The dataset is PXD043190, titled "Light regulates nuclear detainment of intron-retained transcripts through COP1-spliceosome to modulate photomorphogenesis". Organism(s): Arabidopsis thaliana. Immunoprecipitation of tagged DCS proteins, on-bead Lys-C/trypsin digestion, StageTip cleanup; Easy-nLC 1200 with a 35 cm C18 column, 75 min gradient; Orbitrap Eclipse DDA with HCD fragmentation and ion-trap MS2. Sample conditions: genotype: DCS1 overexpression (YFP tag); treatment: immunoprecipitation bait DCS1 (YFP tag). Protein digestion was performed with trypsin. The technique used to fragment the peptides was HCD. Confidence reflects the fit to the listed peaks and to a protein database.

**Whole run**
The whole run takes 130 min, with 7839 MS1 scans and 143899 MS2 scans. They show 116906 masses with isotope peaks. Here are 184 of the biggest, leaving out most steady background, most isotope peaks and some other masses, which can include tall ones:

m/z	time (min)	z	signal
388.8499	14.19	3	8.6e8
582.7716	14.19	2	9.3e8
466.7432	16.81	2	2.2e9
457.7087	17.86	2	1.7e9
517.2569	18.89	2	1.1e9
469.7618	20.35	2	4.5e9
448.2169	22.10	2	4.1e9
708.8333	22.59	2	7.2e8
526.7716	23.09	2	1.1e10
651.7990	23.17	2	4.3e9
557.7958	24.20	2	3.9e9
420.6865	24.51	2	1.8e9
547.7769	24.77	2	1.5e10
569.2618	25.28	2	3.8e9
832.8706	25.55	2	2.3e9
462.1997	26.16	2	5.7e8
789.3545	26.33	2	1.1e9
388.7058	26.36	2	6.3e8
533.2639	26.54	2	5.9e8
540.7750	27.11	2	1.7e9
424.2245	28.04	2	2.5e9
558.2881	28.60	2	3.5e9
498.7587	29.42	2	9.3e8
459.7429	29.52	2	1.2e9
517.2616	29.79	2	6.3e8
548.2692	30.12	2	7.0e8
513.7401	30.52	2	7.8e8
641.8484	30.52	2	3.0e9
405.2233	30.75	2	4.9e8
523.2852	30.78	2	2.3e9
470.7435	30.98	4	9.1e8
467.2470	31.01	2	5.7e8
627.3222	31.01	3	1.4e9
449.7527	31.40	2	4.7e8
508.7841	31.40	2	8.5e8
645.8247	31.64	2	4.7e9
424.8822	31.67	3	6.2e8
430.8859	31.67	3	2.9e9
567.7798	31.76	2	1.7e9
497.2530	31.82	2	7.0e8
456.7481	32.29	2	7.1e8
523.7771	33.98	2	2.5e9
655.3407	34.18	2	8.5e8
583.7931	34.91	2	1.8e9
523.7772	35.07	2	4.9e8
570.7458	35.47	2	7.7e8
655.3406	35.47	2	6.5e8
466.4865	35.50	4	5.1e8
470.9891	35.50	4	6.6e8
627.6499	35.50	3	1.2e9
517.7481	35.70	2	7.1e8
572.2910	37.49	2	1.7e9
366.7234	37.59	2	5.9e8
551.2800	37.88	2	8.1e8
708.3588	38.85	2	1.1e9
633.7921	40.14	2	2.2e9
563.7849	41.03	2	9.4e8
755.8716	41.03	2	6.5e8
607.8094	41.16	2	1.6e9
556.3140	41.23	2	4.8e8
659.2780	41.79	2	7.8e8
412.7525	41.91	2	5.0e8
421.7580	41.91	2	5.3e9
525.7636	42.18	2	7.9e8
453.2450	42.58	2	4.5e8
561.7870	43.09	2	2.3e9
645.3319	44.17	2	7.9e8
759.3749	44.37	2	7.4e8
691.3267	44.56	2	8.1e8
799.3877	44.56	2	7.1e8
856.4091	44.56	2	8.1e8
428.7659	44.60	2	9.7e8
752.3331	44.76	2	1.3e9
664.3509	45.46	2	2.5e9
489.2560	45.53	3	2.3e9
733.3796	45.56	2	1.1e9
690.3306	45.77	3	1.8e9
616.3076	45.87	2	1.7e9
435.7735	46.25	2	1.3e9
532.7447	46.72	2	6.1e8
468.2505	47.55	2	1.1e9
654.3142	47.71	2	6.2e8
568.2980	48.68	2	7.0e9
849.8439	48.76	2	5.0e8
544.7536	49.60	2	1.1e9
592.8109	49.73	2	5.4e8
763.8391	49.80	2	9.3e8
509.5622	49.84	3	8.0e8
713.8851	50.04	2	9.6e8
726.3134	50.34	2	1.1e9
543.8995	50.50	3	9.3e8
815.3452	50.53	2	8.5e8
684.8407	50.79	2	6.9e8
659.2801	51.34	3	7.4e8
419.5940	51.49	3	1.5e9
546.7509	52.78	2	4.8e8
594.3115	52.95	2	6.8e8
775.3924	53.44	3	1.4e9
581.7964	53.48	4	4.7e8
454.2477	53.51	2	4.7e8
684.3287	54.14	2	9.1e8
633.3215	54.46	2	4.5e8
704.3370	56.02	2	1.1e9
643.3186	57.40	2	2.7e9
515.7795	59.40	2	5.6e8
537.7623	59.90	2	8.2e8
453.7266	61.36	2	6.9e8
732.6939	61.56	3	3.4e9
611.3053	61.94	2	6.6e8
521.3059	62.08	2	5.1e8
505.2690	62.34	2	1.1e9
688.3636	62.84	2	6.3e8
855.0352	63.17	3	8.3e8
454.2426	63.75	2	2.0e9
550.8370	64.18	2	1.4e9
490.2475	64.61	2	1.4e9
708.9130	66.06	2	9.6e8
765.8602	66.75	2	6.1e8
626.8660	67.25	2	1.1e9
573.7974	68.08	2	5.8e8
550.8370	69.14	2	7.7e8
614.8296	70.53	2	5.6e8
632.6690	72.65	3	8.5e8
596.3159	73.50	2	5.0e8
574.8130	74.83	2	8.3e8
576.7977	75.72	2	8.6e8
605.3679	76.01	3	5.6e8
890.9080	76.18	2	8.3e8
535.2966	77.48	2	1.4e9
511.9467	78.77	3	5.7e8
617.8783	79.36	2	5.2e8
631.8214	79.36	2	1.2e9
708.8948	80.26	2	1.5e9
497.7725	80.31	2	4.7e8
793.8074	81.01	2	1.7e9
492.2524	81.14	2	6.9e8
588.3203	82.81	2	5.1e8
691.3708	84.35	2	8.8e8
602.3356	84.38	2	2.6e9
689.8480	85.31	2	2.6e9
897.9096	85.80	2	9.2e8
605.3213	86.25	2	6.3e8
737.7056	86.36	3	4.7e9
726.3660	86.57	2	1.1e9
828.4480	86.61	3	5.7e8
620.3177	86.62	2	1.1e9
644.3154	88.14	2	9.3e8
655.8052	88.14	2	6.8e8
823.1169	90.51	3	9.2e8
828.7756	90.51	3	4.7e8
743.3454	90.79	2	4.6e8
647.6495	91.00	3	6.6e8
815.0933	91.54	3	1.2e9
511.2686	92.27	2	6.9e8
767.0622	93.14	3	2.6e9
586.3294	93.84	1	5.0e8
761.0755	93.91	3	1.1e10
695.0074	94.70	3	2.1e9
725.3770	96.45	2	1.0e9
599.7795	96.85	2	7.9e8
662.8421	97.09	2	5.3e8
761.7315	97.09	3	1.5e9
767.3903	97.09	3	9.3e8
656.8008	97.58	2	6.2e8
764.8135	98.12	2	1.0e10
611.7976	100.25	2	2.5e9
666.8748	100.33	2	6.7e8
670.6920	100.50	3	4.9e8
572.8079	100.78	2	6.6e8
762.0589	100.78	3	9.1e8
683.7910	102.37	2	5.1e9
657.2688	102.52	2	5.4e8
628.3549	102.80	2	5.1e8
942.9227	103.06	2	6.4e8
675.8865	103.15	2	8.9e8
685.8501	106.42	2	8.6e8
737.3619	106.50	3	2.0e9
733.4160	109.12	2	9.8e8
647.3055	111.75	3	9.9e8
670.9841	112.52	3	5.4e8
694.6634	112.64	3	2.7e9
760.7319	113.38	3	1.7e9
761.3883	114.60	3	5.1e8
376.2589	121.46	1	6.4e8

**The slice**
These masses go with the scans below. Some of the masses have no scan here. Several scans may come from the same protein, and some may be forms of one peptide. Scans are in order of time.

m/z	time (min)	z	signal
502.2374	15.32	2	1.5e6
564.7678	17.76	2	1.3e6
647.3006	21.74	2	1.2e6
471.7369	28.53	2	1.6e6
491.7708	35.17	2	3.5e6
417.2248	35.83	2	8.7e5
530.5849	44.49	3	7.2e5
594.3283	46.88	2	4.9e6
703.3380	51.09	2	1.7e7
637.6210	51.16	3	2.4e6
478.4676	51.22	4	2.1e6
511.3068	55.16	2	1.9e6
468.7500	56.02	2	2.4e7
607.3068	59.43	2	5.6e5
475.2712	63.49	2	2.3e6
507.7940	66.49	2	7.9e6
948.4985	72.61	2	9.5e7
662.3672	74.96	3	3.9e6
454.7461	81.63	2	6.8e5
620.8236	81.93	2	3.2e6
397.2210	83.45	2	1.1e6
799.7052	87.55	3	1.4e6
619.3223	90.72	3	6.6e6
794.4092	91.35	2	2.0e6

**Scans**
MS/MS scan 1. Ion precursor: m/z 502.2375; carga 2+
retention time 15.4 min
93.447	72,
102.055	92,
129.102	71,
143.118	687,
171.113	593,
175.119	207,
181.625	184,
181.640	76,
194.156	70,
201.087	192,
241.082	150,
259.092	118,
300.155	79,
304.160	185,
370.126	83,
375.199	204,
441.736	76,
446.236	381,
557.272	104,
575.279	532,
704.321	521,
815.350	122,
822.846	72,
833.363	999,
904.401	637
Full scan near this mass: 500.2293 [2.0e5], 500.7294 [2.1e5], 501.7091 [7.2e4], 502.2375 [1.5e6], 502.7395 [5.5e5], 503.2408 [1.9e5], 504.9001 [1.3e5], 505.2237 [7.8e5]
Plausible peptides: {"VAEEEAAER": "99%"}
Peak annotations:
102.055 → immonium E
143.118 → a2+
171.113 → b2+
175.119 → y1+
201.087 → int. AE
241.082 → int. EE-H2O
259.092 → int. EE
300.155 → b3+
304.160 → y2+
375.199 → y3+
446.236 → y4+
557.272 → y5-H2O+
575.279 → y5+
704.321 → y6+
815.350 → y7-H2O+
833.363 → y7+
904.401 → y8+

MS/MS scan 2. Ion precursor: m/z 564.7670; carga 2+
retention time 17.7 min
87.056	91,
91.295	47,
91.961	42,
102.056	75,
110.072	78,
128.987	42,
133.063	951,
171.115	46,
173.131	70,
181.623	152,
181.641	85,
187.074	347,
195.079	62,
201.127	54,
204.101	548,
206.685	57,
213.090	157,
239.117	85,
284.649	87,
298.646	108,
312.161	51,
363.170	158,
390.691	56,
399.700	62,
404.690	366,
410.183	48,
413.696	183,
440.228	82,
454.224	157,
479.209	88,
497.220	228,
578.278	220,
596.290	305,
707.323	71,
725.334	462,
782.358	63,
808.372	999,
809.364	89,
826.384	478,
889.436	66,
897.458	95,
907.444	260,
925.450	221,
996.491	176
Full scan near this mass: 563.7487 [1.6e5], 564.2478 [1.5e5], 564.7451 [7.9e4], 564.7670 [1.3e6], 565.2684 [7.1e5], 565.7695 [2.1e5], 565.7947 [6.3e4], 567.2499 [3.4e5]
Plausible peptides: {"HTGNSVETVAN": "99%"}
Peak annotations:
87.056 → immonium N
102.056 → immonium E
110.072 → immonium H
133.063 → y1+
171.115 → int. VA
173.131 → int. TV-CO
187.074 → y2-NH3+
201.127 → int. TV
204.101 → y2+
239.117 → b2+
298.646 → b6++
363.170 → b7++
404.690 → b8-H2O++
410.183 → b4+
413.696 → b8++
454.224 → b9-H2O++
479.209 → b5-H2O+
497.220 → b5+
578.278 → b6-H2O+
596.290 → b6+
707.323 → b7-H2O+
725.334 → b7+
808.372 → b8-H2O+
809.364 → b8-NH3+
826.384 → b8+
897.458 → a9+
907.444 → b9-H2O+
925.450 → b9+
996.491 → b10+

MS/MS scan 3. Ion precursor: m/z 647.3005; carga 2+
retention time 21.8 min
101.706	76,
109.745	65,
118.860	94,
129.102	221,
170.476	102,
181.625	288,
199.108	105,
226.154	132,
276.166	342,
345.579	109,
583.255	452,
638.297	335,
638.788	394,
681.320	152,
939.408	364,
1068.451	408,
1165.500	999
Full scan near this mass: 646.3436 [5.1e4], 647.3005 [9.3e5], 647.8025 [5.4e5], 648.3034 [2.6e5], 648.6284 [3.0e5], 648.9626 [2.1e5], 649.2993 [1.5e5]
Plausible peptides: {"KPEEEEFETR": "99%"}
Peak annotations:
226.154 → b2+
276.166 → y2+
583.255 → y9++
638.297 → parent-H2O++
638.788 → parent-NH3++
681.320 → y5+
939.408 → y7+
1068.451 → y8+
1165.500 → y9+

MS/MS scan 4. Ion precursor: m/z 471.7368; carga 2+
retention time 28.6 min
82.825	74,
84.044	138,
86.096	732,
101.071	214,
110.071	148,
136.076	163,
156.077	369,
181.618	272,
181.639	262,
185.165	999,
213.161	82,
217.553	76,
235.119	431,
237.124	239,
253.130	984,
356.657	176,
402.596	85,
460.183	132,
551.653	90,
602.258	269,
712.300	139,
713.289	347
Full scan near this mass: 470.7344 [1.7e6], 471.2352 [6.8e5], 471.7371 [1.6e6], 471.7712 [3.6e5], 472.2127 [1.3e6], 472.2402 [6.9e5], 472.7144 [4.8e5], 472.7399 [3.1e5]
Plausible peptides: {"VIQGYEPH": "98%"}
Peak annotations:
84.044 → immonium E-H2O
86.096 → immonium L/I
101.071 → immonium Q
110.071 → immonium H
136.076 → immonium Y
156.077 → y1+
185.165 → a2+
213.161 → b2+
235.119 → y2-H2O+
253.130 → y2+
356.657 → y6-H2O++
602.258 → y5+
712.300 → y6-H2O+
713.289 → y6-NH3+

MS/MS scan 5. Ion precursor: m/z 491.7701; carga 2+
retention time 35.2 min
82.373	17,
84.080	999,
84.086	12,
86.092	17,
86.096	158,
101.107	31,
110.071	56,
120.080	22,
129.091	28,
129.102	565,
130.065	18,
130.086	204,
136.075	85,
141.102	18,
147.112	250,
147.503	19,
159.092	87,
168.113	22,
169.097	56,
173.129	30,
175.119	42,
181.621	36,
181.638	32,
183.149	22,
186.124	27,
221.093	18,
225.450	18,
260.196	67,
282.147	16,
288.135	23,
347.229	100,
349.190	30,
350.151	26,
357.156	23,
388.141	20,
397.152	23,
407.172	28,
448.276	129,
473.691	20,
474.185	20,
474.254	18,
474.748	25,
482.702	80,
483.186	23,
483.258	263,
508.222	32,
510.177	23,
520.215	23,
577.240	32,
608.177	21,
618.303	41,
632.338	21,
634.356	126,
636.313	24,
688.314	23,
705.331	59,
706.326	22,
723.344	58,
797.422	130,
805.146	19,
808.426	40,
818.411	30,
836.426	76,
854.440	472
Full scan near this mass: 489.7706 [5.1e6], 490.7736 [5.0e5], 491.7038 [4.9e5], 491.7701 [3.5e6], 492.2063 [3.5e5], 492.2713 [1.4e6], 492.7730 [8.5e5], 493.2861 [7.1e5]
Plausible peptides: {"KGYWTSLK": "99%"}
Peak annotations:
84.080 → immonium K-NH3
86.096 → immonium L/I
101.107 → a1+
129.102 → y1-H2O+
130.086 → y1-NH3+
136.075 → immonium Y
147.112 → y1+
159.092 → immonium W
168.113 → b2-H2O+
169.097 → b2-NH3+
186.124 → b2+
221.093 → int. GY
260.196 → y2+
288.135 → int. WT
347.229 → y3+
349.190 → b3+
350.151 → int. YW
407.172 → int. GYW
448.276 → y4+
483.258 → parent-NH3++
508.222 → int. GYWT
618.303 → b5-H2O+
634.356 → y5+
636.313 → b5+
705.331 → b6-H2O+
706.326 → b6-NH3+
723.344 → b6+
797.422 → y6+
818.411 → b7-H2O+
836.426 → b7+
854.440 → y7+

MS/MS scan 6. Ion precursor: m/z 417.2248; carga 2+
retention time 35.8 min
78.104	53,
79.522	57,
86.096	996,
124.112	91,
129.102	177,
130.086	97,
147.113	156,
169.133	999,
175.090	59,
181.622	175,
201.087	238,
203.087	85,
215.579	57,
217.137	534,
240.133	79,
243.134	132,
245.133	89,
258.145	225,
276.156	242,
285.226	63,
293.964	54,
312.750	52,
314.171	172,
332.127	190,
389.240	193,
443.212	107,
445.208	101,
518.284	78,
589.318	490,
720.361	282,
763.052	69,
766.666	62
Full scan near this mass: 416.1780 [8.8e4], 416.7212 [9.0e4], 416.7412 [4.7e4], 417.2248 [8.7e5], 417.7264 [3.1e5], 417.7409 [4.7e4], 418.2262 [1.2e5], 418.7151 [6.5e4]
Plausible peptides: {"LMAELEK": "25%", "IMAEIEK": "25%", "IMAELEK": "25%", "LMAEIEK": "25%"}
Mass alone cannot separate the I and L versions.
Peak annotations, taking the likeliest candidate:
86.096 → immonium L/I
129.102 → y1-H2O+
130.086 → y1-NH3+
147.113 → y1+
175.090 → int. MA-CO
201.087 → int. AE
203.087 → int. MA
217.137 → a2+
243.134 → int. EL
245.133 → b2+
258.145 → y2-H2O+
276.156 → y2+
314.171 → int. AEL
332.127 → int. MAE
389.240 → y3+
443.212 → int. AELE
445.208 → b4+
518.284 → y4+
589.318 → y5+
720.361 → y6+

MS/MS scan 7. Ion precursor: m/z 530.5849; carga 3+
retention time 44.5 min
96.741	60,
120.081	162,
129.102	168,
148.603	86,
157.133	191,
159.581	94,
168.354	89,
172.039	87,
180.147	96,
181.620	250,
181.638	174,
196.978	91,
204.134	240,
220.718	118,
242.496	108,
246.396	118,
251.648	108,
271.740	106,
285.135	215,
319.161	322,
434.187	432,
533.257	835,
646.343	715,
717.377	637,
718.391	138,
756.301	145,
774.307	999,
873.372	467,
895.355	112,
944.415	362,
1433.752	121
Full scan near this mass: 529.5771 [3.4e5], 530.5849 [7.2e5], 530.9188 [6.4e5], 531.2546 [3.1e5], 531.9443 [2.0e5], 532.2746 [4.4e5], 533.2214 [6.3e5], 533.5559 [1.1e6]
Plausible peptides: {"FHEGTSDVAIVDDGK": "99%"}
Peak annotations:
120.081 → immonium F
129.102 → y1-H2O+
204.134 → y2+
285.135 → b2+
319.161 → y3+
434.187 → y4+
533.257 → y5+
646.343 → y6+
717.377 → y7+
756.301 → b7-H2O+
774.307 → b7+
873.372 → b8+
944.415 → b9+

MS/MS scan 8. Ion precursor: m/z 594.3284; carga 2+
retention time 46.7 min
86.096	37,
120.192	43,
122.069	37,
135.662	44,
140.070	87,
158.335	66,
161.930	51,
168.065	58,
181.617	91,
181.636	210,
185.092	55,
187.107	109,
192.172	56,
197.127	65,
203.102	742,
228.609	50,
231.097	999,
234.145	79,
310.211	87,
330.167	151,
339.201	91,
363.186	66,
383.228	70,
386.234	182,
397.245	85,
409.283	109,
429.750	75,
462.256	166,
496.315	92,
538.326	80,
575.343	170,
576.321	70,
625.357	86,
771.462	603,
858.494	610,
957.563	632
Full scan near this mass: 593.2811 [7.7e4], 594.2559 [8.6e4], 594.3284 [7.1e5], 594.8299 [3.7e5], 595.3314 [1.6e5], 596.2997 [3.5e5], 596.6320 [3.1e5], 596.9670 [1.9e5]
Plausible peptides: {"TEVSPVIVESK": "99%"}
Peak annotations:
86.096 → immonium L/I
185.092 → int. SP
187.107 → int. VS
197.127 → int. PV
203.102 → a2+
231.097 → b2+
234.145 → y2+
310.211 → int. PVI
330.167 → b3+
363.186 → y3+
383.228 → int. VSPV
386.234 → y7++
397.245 → int. SPVI
409.283 → int. PVIV
429.750 → y8++
462.256 → y4+
538.326 → int. PVIVE
575.343 → y5+
625.357 → int. PVIVES
771.462 → y7+
858.494 → y8+
957.563 → y9+

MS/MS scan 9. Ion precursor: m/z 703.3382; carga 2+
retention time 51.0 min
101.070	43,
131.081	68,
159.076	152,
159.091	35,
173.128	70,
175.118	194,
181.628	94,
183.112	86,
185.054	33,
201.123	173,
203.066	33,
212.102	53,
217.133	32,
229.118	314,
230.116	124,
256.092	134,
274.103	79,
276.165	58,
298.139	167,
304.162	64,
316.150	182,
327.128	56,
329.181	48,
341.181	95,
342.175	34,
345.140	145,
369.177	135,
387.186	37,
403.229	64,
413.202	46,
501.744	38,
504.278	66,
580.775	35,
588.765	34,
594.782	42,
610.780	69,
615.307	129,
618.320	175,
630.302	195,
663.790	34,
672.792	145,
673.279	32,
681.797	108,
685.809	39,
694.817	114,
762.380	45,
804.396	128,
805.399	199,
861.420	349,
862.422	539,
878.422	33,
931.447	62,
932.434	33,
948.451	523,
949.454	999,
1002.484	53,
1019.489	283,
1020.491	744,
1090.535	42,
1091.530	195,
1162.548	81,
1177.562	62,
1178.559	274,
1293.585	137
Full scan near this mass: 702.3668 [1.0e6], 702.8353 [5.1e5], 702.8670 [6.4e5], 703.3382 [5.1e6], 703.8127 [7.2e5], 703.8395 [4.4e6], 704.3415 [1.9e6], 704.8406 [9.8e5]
Plausible peptides: {"LDSAASGWNTVER": "99%"}
Peak annotations:
159.091 → immonium W
175.118 → y1+
201.123 → a2+
229.118 → b2+
256.092 → int. DSA-H2O
274.103 → int. DSA
298.139 → b3-H2O+
304.162 → y2+
316.150 → b3+
345.140 → int. DSAA
369.177 → b4-H2O+
387.186 → b4+
403.229 → y3+
504.278 → y4+
580.775 → y11-NH3++
618.320 → y5+
804.396 → y6+
861.420 → y7+
948.451 → y8+
1019.489 → y9+
1090.535 → y10+
1177.562 → y11+

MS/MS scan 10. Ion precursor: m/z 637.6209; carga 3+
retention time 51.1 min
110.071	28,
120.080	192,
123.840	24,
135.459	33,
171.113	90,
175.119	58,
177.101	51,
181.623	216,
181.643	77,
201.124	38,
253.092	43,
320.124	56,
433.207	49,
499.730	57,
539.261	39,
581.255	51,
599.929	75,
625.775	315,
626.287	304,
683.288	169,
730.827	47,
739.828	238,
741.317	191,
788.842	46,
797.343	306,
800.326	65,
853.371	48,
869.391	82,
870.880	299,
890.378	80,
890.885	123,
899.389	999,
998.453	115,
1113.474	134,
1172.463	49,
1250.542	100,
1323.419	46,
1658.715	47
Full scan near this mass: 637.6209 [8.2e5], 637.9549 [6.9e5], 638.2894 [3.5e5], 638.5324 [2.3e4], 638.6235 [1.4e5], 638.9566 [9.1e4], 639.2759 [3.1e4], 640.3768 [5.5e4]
Plausible peptides: {"IGFDLDHDEKDSSYNR": "99%"}
Peak annotations:
110.071 → immonium H
120.080 → immonium F
171.113 → b2+
175.119 → y1+
253.092 → int. DH
320.124 → int. GFD
433.207 → b4+
499.730 → y8++
539.261 → y4+
599.929 → y15+++
625.775 → y10++
626.287 → y5+
683.288 → y11++
730.827 → y12-H2O++
739.828 → y12++
741.317 → y6+
797.343 → y13++
870.880 → y14++
890.378 → y15-H2O++
890.885 → y15-NH3++
899.389 → y15++
998.453 → y8+
1113.474 → y9+
1250.542 → y10+

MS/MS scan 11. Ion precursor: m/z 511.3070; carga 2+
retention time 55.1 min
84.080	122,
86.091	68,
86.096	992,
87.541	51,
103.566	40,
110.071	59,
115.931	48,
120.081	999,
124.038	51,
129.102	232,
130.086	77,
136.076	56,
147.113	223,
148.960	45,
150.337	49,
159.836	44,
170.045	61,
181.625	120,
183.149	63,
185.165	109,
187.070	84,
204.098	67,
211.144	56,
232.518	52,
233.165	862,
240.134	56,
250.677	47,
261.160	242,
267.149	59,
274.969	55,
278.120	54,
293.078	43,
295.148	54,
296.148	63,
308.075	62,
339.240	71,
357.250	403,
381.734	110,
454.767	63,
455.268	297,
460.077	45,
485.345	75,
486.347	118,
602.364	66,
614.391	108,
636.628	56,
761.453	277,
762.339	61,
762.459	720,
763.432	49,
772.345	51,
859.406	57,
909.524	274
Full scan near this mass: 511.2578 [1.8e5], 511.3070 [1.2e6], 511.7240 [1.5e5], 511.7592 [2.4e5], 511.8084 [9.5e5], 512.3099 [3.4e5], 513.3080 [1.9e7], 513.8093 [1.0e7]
Plausible peptides: {"LFFEKPIK": "99%"}
Peak annotations:
84.080 → immonium K-NH3
86.096 → immonium L/I
120.081 → immonium F
129.102 → y1-H2O+
130.086 → y1-NH3+
147.113 → y1+
183.149 → int. PI-CO
211.144 → int. PI
233.165 → a2+
261.160 → b2+
339.240 → y3-H2O+
357.250 → y3+
454.767 → y7++
485.345 → y4+
614.391 → y5+
761.453 → y6+

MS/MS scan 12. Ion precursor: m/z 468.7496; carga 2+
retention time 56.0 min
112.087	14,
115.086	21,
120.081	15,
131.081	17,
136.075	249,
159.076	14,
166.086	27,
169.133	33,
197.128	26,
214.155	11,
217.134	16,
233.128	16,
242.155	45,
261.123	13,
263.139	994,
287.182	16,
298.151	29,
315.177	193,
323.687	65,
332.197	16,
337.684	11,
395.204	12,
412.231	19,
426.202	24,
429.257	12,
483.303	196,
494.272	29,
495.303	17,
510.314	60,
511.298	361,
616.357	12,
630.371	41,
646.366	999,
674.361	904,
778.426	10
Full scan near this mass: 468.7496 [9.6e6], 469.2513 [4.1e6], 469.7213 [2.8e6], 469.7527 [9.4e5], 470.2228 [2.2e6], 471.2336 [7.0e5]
Plausible peptides: {"SARPVYPF": "99%"}
Peak annotations:
112.087 → immonium R-NH3
120.081 → immonium F
131.081 → a2+
136.075 → immonium Y
159.076 → b2+
166.086 → y1+
169.133 → int. PV-CO
197.128 → int. PV
233.128 → int. YP-CO
261.123 → int. YP
263.139 → y2+
287.182 → a3+
298.151 → b3-NH3+
315.177 → b3+
337.684 → b6++
395.204 → b4-NH3+
412.231 → b4+
426.202 → y3+
483.303 → a5+
494.272 → b5-NH3+
511.298 → b5+
646.366 → a6+
674.361 → b6+
778.426 → y6+

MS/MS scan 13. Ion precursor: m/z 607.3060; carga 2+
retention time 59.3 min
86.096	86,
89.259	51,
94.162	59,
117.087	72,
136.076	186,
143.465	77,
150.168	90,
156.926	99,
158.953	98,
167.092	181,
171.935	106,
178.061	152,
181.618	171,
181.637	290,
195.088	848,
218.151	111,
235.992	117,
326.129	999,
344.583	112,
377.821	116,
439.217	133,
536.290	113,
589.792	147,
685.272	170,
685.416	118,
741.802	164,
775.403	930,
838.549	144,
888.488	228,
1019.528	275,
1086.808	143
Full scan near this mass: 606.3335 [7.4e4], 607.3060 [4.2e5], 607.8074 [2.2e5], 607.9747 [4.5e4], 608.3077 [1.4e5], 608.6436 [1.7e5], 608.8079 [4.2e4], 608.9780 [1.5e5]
Plausible peptides: {"GHMIPTLDMAK": "85%"}
Peak annotations:
86.096 → immonium L/I
167.092 → a2+
195.088 → b2+
218.151 → y2+
326.129 → b3+
439.217 → b4+
775.403 → y7+
888.488 → y8+
1019.528 → y9+

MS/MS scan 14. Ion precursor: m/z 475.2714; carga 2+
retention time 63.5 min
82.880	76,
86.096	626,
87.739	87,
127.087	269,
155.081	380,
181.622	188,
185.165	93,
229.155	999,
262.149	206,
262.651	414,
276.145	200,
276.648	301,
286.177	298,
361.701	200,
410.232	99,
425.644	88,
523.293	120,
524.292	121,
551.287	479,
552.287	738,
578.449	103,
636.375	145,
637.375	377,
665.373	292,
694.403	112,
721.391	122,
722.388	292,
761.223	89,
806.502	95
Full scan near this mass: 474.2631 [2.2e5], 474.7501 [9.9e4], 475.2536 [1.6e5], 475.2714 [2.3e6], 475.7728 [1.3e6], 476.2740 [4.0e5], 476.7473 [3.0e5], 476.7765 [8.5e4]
Plausible peptides: {"RAWHIGPL": "95%"}
Peak annotations:
86.096 → immonium L/I
127.087 → int. GP-CO
155.081 → int. GP
229.155 → y2+
276.145 → b4++
286.177 → y3+
361.701 → y6++
551.287 → b4+
721.391 → b6+

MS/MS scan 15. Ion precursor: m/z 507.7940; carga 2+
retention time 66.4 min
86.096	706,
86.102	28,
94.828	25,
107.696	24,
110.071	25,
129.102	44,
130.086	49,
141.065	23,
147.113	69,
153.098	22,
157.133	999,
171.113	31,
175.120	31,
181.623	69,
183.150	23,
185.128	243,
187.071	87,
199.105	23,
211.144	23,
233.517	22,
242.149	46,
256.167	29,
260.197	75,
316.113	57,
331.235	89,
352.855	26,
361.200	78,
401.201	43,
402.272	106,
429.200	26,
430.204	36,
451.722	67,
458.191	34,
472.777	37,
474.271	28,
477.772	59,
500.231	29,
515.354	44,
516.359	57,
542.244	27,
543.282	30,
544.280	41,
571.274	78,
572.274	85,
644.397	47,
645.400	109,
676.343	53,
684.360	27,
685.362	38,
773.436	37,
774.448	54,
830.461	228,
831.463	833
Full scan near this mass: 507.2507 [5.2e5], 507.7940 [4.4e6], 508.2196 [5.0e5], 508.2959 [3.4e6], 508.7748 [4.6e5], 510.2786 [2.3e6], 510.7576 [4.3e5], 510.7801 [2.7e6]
Plausible peptides: {"ALGEEIAALK": "99%"}
Peak annotations:
86.096 → immonium L/I
129.102 → y1-H2O+
130.086 → y1-NH3+
147.113 → y1+
157.133 → a2+
171.113 → int. LG
185.128 → b2+
187.071 → int. GE
242.149 → b3+
256.167 → int. IAA
260.197 → y2+
316.113 → int. GEE
331.235 → y3+
402.272 → y4+
429.200 → int. LGEE
500.231 → b5+
515.354 → y5+
644.397 → y6+
684.360 → b7+
773.436 → y7+
830.461 → y8+

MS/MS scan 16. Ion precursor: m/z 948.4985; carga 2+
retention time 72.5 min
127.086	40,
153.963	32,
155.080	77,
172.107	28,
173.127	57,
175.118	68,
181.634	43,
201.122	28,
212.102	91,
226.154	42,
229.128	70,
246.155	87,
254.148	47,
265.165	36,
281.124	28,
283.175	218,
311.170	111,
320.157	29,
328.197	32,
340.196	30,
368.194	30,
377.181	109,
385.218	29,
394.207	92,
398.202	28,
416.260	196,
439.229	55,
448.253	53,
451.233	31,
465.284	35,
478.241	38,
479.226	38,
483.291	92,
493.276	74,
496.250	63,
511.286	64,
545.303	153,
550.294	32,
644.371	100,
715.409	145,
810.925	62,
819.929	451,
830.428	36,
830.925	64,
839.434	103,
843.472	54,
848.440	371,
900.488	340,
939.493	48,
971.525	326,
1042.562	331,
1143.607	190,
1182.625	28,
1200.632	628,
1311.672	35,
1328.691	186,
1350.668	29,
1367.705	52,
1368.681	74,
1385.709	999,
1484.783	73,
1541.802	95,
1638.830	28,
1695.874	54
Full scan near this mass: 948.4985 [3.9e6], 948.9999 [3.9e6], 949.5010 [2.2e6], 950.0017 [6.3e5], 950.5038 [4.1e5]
Plausible peptides: unknown

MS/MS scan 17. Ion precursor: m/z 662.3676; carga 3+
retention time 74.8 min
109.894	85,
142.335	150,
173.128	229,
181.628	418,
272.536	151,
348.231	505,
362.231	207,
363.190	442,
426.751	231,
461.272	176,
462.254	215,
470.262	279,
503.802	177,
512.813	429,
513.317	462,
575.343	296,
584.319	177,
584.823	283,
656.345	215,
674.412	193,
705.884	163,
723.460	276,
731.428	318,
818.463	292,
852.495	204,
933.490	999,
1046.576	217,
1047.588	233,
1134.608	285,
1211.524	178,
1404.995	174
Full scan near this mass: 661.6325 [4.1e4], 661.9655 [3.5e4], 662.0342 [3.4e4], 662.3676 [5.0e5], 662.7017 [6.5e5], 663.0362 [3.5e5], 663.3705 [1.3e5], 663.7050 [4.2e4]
Plausible peptides: {"LRKDPLESIDSGVLVSEK": "99%"}
Peak annotations:
362.231 → b6++
363.190 → y3+
426.751 → b7++
462.254 → y4+
470.262 → b8++
513.317 → b4+
575.343 → y5+
584.319 → b10++
656.345 → b12++
674.412 → y6+
705.884 → b13++
723.460 → b6+
731.428 → y7+
818.463 → y8+
852.495 → b7+
933.490 → y9+
1046.576 → y10+
1047.588 → y10+ isotope

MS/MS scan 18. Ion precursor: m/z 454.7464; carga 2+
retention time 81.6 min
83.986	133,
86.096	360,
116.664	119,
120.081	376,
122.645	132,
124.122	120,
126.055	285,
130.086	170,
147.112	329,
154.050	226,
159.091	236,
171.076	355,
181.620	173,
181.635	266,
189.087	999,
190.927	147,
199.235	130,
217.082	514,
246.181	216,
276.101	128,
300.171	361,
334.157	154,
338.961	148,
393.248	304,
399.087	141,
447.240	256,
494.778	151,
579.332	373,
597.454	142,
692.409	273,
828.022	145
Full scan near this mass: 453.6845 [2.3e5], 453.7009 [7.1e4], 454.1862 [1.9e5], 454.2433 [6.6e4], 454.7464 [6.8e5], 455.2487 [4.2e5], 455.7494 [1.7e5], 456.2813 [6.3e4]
Plausible peptides: {"SELWFVK": "98%"}
Peak annotations:
86.096 → immonium L/I
120.081 → immonium F
130.086 → y1-NH3+
147.112 → y1+
159.091 → immonium W
189.087 → a2+
217.082 → b2+
246.181 → y2+
300.171 → int. LW
393.248 → y3+
447.240 → int. LWF
579.332 → y4+
692.409 → y5+

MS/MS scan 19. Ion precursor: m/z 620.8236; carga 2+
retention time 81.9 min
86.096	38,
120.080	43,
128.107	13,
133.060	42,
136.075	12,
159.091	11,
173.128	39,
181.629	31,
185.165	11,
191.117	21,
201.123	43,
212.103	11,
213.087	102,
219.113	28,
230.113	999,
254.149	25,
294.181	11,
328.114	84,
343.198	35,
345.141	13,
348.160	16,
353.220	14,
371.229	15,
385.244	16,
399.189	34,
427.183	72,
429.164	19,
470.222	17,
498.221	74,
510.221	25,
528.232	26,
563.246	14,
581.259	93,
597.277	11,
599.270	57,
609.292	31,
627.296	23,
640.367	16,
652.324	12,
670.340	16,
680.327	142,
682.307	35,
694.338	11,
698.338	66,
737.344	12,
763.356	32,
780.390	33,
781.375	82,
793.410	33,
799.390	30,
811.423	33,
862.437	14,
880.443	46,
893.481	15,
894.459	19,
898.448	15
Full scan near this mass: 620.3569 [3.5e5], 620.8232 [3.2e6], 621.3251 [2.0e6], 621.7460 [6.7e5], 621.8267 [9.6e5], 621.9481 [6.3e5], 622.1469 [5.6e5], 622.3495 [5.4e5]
Plausible peptides: {"VTPDDVATVIPN": "99%"}
Peak annotations:
86.096 → immonium L/I
133.060 → y1+
173.128 → a2+
201.123 → b2+
212.103 → y2-H2O+
213.087 → y2-NH3+
230.113 → y2+
328.114 → int. PDD
343.198 → y3+
371.229 → int. VATV
385.244 → int. ATVI
427.183 → int. PDDV
429.164 → int. TPDD
498.221 → int. PDDVA
510.221 → b5-H2O+
528.232 → b5+
599.270 → int. PDDVAT
609.292 → b6-H2O+
627.296 → b6+
670.340 → a7+
680.327 → b7-H2O+
698.338 → b7+
781.375 → b8-H2O+
799.390 → b8+
811.423 → y8-NH3+
880.443 → b9-H2O+
898.448 → b9+

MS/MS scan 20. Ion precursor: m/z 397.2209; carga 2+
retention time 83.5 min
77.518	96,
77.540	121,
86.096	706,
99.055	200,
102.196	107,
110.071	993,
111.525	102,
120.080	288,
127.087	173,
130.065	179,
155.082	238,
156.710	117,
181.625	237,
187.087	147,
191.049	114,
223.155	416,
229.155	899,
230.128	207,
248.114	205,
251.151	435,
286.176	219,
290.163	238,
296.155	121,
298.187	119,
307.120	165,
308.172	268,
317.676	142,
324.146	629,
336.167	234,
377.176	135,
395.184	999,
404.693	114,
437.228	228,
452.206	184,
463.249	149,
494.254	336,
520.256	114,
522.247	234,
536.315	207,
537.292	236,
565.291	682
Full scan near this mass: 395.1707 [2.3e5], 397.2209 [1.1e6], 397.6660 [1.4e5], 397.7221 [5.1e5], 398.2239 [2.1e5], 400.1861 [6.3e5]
Compared with scan 14, the neutral mass is about 156.10 Da lighter. The peaks in common include scan 14's y2+ and y3+. Moved by the same mass: that scan's b4+ to 395.184 (b3+ here), b6+ to 565.291 (b5+ here).
Plausible peptides: {"AWHIGPL": "85%"}
Peak annotations:
86.096 → immonium L/I
110.071 → immonium H
127.087 → int. GP-CO
155.082 → int. GP
223.155 → int. HI-CO
229.155 → y2+
230.128 → a2+
251.151 → int. HI
286.176 → y3+
308.172 → int. HIG
324.146 → int. WH
377.176 → b3-H2O+
395.184 → b3+
437.228 → int. WHI
494.254 → int. WHIG
536.315 → y5+
537.292 → a5+
565.291 → b5+

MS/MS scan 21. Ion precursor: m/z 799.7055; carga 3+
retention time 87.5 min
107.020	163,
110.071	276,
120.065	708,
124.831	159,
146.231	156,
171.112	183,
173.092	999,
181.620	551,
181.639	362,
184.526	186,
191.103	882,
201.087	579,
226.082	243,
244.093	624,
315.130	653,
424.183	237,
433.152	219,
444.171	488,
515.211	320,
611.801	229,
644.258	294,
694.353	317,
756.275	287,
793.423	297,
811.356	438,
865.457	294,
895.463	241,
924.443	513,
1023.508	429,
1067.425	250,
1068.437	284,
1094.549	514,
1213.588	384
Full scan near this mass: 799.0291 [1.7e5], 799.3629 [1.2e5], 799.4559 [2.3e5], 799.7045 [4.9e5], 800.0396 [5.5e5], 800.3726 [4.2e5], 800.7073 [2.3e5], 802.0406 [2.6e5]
Plausible peptides: {"AENEAEEGGPTVTESDIQHIVAT": "90%"}
Peak annotations:
110.071 → immonium H
120.065 → y1+
171.112 → int. VA
173.092 → a2+
191.103 → y2+
201.087 → b2+
226.082 → int. EN-H2O
244.093 → int. EN
315.130 → b3+
444.171 → b4+
515.211 → b5+
644.258 → b6+
756.275 → b7-NH3+
1067.425 → b11-H2O+
1068.437 → b11-H2O+ isotope
1094.549 → y10-H2O+

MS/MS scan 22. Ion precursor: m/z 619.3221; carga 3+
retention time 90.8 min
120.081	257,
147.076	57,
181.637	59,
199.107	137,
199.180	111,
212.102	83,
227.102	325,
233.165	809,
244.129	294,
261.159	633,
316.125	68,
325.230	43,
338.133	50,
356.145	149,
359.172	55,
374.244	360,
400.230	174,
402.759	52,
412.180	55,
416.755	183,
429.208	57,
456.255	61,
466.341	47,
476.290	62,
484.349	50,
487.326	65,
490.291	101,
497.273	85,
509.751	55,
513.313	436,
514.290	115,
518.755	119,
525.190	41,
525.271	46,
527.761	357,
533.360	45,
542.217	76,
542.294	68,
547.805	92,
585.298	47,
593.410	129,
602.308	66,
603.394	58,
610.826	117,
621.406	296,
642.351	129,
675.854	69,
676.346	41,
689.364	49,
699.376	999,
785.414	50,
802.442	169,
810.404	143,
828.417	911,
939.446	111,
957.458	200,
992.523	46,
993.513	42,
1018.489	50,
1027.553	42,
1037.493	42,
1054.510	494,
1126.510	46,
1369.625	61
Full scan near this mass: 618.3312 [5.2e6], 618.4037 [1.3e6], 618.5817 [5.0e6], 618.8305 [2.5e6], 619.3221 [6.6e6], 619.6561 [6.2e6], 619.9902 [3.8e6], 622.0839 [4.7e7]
Plausible peptides: {"FILIGSGNPEEGELRPQ": "99%"}
Peak annotations:
120.081 → immonium F
147.076 → y1+
212.102 → int. NP
227.102 → y2-NH3+
233.165 → a2+
244.129 → y2+
261.159 → b2+
316.125 → int. GSGN
338.133 → int. PEE-H2O
356.145 → int. PEE
374.244 → b3+
400.230 → y3+
456.255 → int. GELR
487.326 → b4+
513.313 → y4+
518.755 → y9-H2O++
527.761 → y9++
642.351 → y5+
699.376 → y6+
785.414 → b8-NH3+
802.442 → b8+
810.404 → y7-H2O+
828.417 → y7+
939.446 → y8-H2O+
957.458 → y8+
1037.493 → y9-NH3+
1054.510 → y9+
1369.625 → y13+

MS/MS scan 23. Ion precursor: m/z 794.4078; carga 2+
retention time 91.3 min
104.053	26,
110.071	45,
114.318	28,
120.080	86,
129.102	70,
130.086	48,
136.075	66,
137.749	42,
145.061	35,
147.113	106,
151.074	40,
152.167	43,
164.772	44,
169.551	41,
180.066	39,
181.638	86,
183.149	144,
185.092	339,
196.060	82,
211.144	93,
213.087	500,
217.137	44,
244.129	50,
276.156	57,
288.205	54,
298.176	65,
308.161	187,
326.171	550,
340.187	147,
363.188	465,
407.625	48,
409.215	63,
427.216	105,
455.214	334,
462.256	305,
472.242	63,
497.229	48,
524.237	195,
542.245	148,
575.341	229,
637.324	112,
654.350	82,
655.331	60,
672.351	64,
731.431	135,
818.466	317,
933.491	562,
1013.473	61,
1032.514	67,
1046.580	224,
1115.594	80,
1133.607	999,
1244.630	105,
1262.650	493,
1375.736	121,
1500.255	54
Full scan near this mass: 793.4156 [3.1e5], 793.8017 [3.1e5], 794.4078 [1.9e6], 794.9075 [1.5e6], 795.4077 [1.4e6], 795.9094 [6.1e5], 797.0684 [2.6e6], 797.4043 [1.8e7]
Relative to scan 17, the neutral mass is about 397.28 Da lighter. The peaks in common include scan 17's y3+, y4+, y5+, y7+, y8+, y9+ and y10+. Shifted by that mass: scan 17's b6+ to 326.171 (b3+ here), b7+ to 455.214 (b4+ here).
Plausible peptides: {"DPLESIDSGVLVSEK": "99%"}
Peak annotations:
129.102 → y1-H2O+
130.086 → y1-NH3+
145.061 → int. SG
147.113 → y1+
183.149 → int. PL-CO
185.092 → a2+
211.144 → int. PL
213.087 → b2+
244.129 → int. SGV
276.156 → y2+
298.176 → a3+
308.161 → b3-H2O+
326.171 → b3+
340.187 → int. PLE
363.188 → y3+
427.216 → a4+
455.214 → b4+
462.256 → y4+
524.237 → b5-H2O+
542.245 → b5+
575.341 → y5+
637.324 → b6-H2O+
655.331 → b6+
731.431 → y7+
818.466 → y8+
933.491 → y9+
1013.473 → b10+
1046.580 → y10+
1115.594 → y11-H2O+
1133.607 → y11+
1244.630 → y12-H2O+
1262.650 → y12+
1375.736 → y13+

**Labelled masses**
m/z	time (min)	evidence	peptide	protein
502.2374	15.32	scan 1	VAEEEAAER	CSLE1
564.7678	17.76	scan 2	HTGNSVETVAN	CLPR3
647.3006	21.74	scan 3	KPEEEEFETR	VLN3
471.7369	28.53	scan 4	VIQGYEPH	VLN3
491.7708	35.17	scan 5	KGYWTSLK	rpl32
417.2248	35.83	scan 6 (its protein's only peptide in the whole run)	LMAELEK (I or L uncertain)	ASIL1 (or a close relative) (rests on one peptide)
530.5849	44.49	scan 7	FHEGTSDVAIVDDGK	VLN3
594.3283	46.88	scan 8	TEVSPVIVESK	IQD32
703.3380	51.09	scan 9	LDSAASGWNTVER	CHLI1 (or a close relative)
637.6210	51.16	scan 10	IGFDLDHDEKDSSYNR	CLPC2
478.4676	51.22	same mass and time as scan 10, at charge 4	IGFDLDHDEKDSSYNR	CLPC2
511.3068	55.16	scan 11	LFFEKPIK	UGT73B1
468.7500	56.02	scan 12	SARPVYPF	CHLI1 (or a close relative)
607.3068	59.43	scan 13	GHMIPTLDMAK	UGT73B1 (or a close relative)
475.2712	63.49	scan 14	RAWHIGPL	UGT73B1 (or a close relative)
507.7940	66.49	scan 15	ALGEEIAALK	Prolamin-like domain-containing protein (A0A654G7U9)
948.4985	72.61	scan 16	not assigned	-
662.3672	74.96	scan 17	LRKDPLESIDSGVLVSEK	CHLI1
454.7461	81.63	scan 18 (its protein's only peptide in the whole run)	SELWFVK	KTI1 (rests on one peptide)
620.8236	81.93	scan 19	VTPDDVATVIPN	CHLI1
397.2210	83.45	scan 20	AWHIGPL	UGT73B1 (or a close relative)
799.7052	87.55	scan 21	AENEAEEGGPTVTESDIQHIVAT	CLPC2
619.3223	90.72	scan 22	FILIGSGNPEEGELRPQ	CHLI1 (or a close relative)
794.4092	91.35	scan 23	DPLESIDSGVLVSEK	CHLI1

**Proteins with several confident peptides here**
- Scans 3, 4 and 7: 3 peptides of Villin-3 (VLN3, O81645). These scans cover residues 131-140, 203-217 and 328-335 of its 965 residues.
- Scans 9, 12, 17, 19, 22 and 23: 6 peptides of Magnesium-chelatase subunit ChlI-1, chloroplastic (CHLI1, P16127). These scans cover residues 83-90, 239-251, 262-278, 384-395 and 401-418 of its 424 residues. 3 of the peptides could also come from a close relative.
- Scans 10 and 21: 2 peptides of Chaperone protein ClpC2, chloroplastic (CLPC2, Q9SXJ7). These scans cover residues 581-603 and 793-808 of its 952 residues.
- Scans 11, 13, 14 and 20: 4 peptides of UDP-glycosyltransferase 73B1 (UGT73B1, Q8VZE9). These scans cover residues 21-31, 51-58 and 247-254 of its 488 residues. 3 of the peptides could also come from a close relative.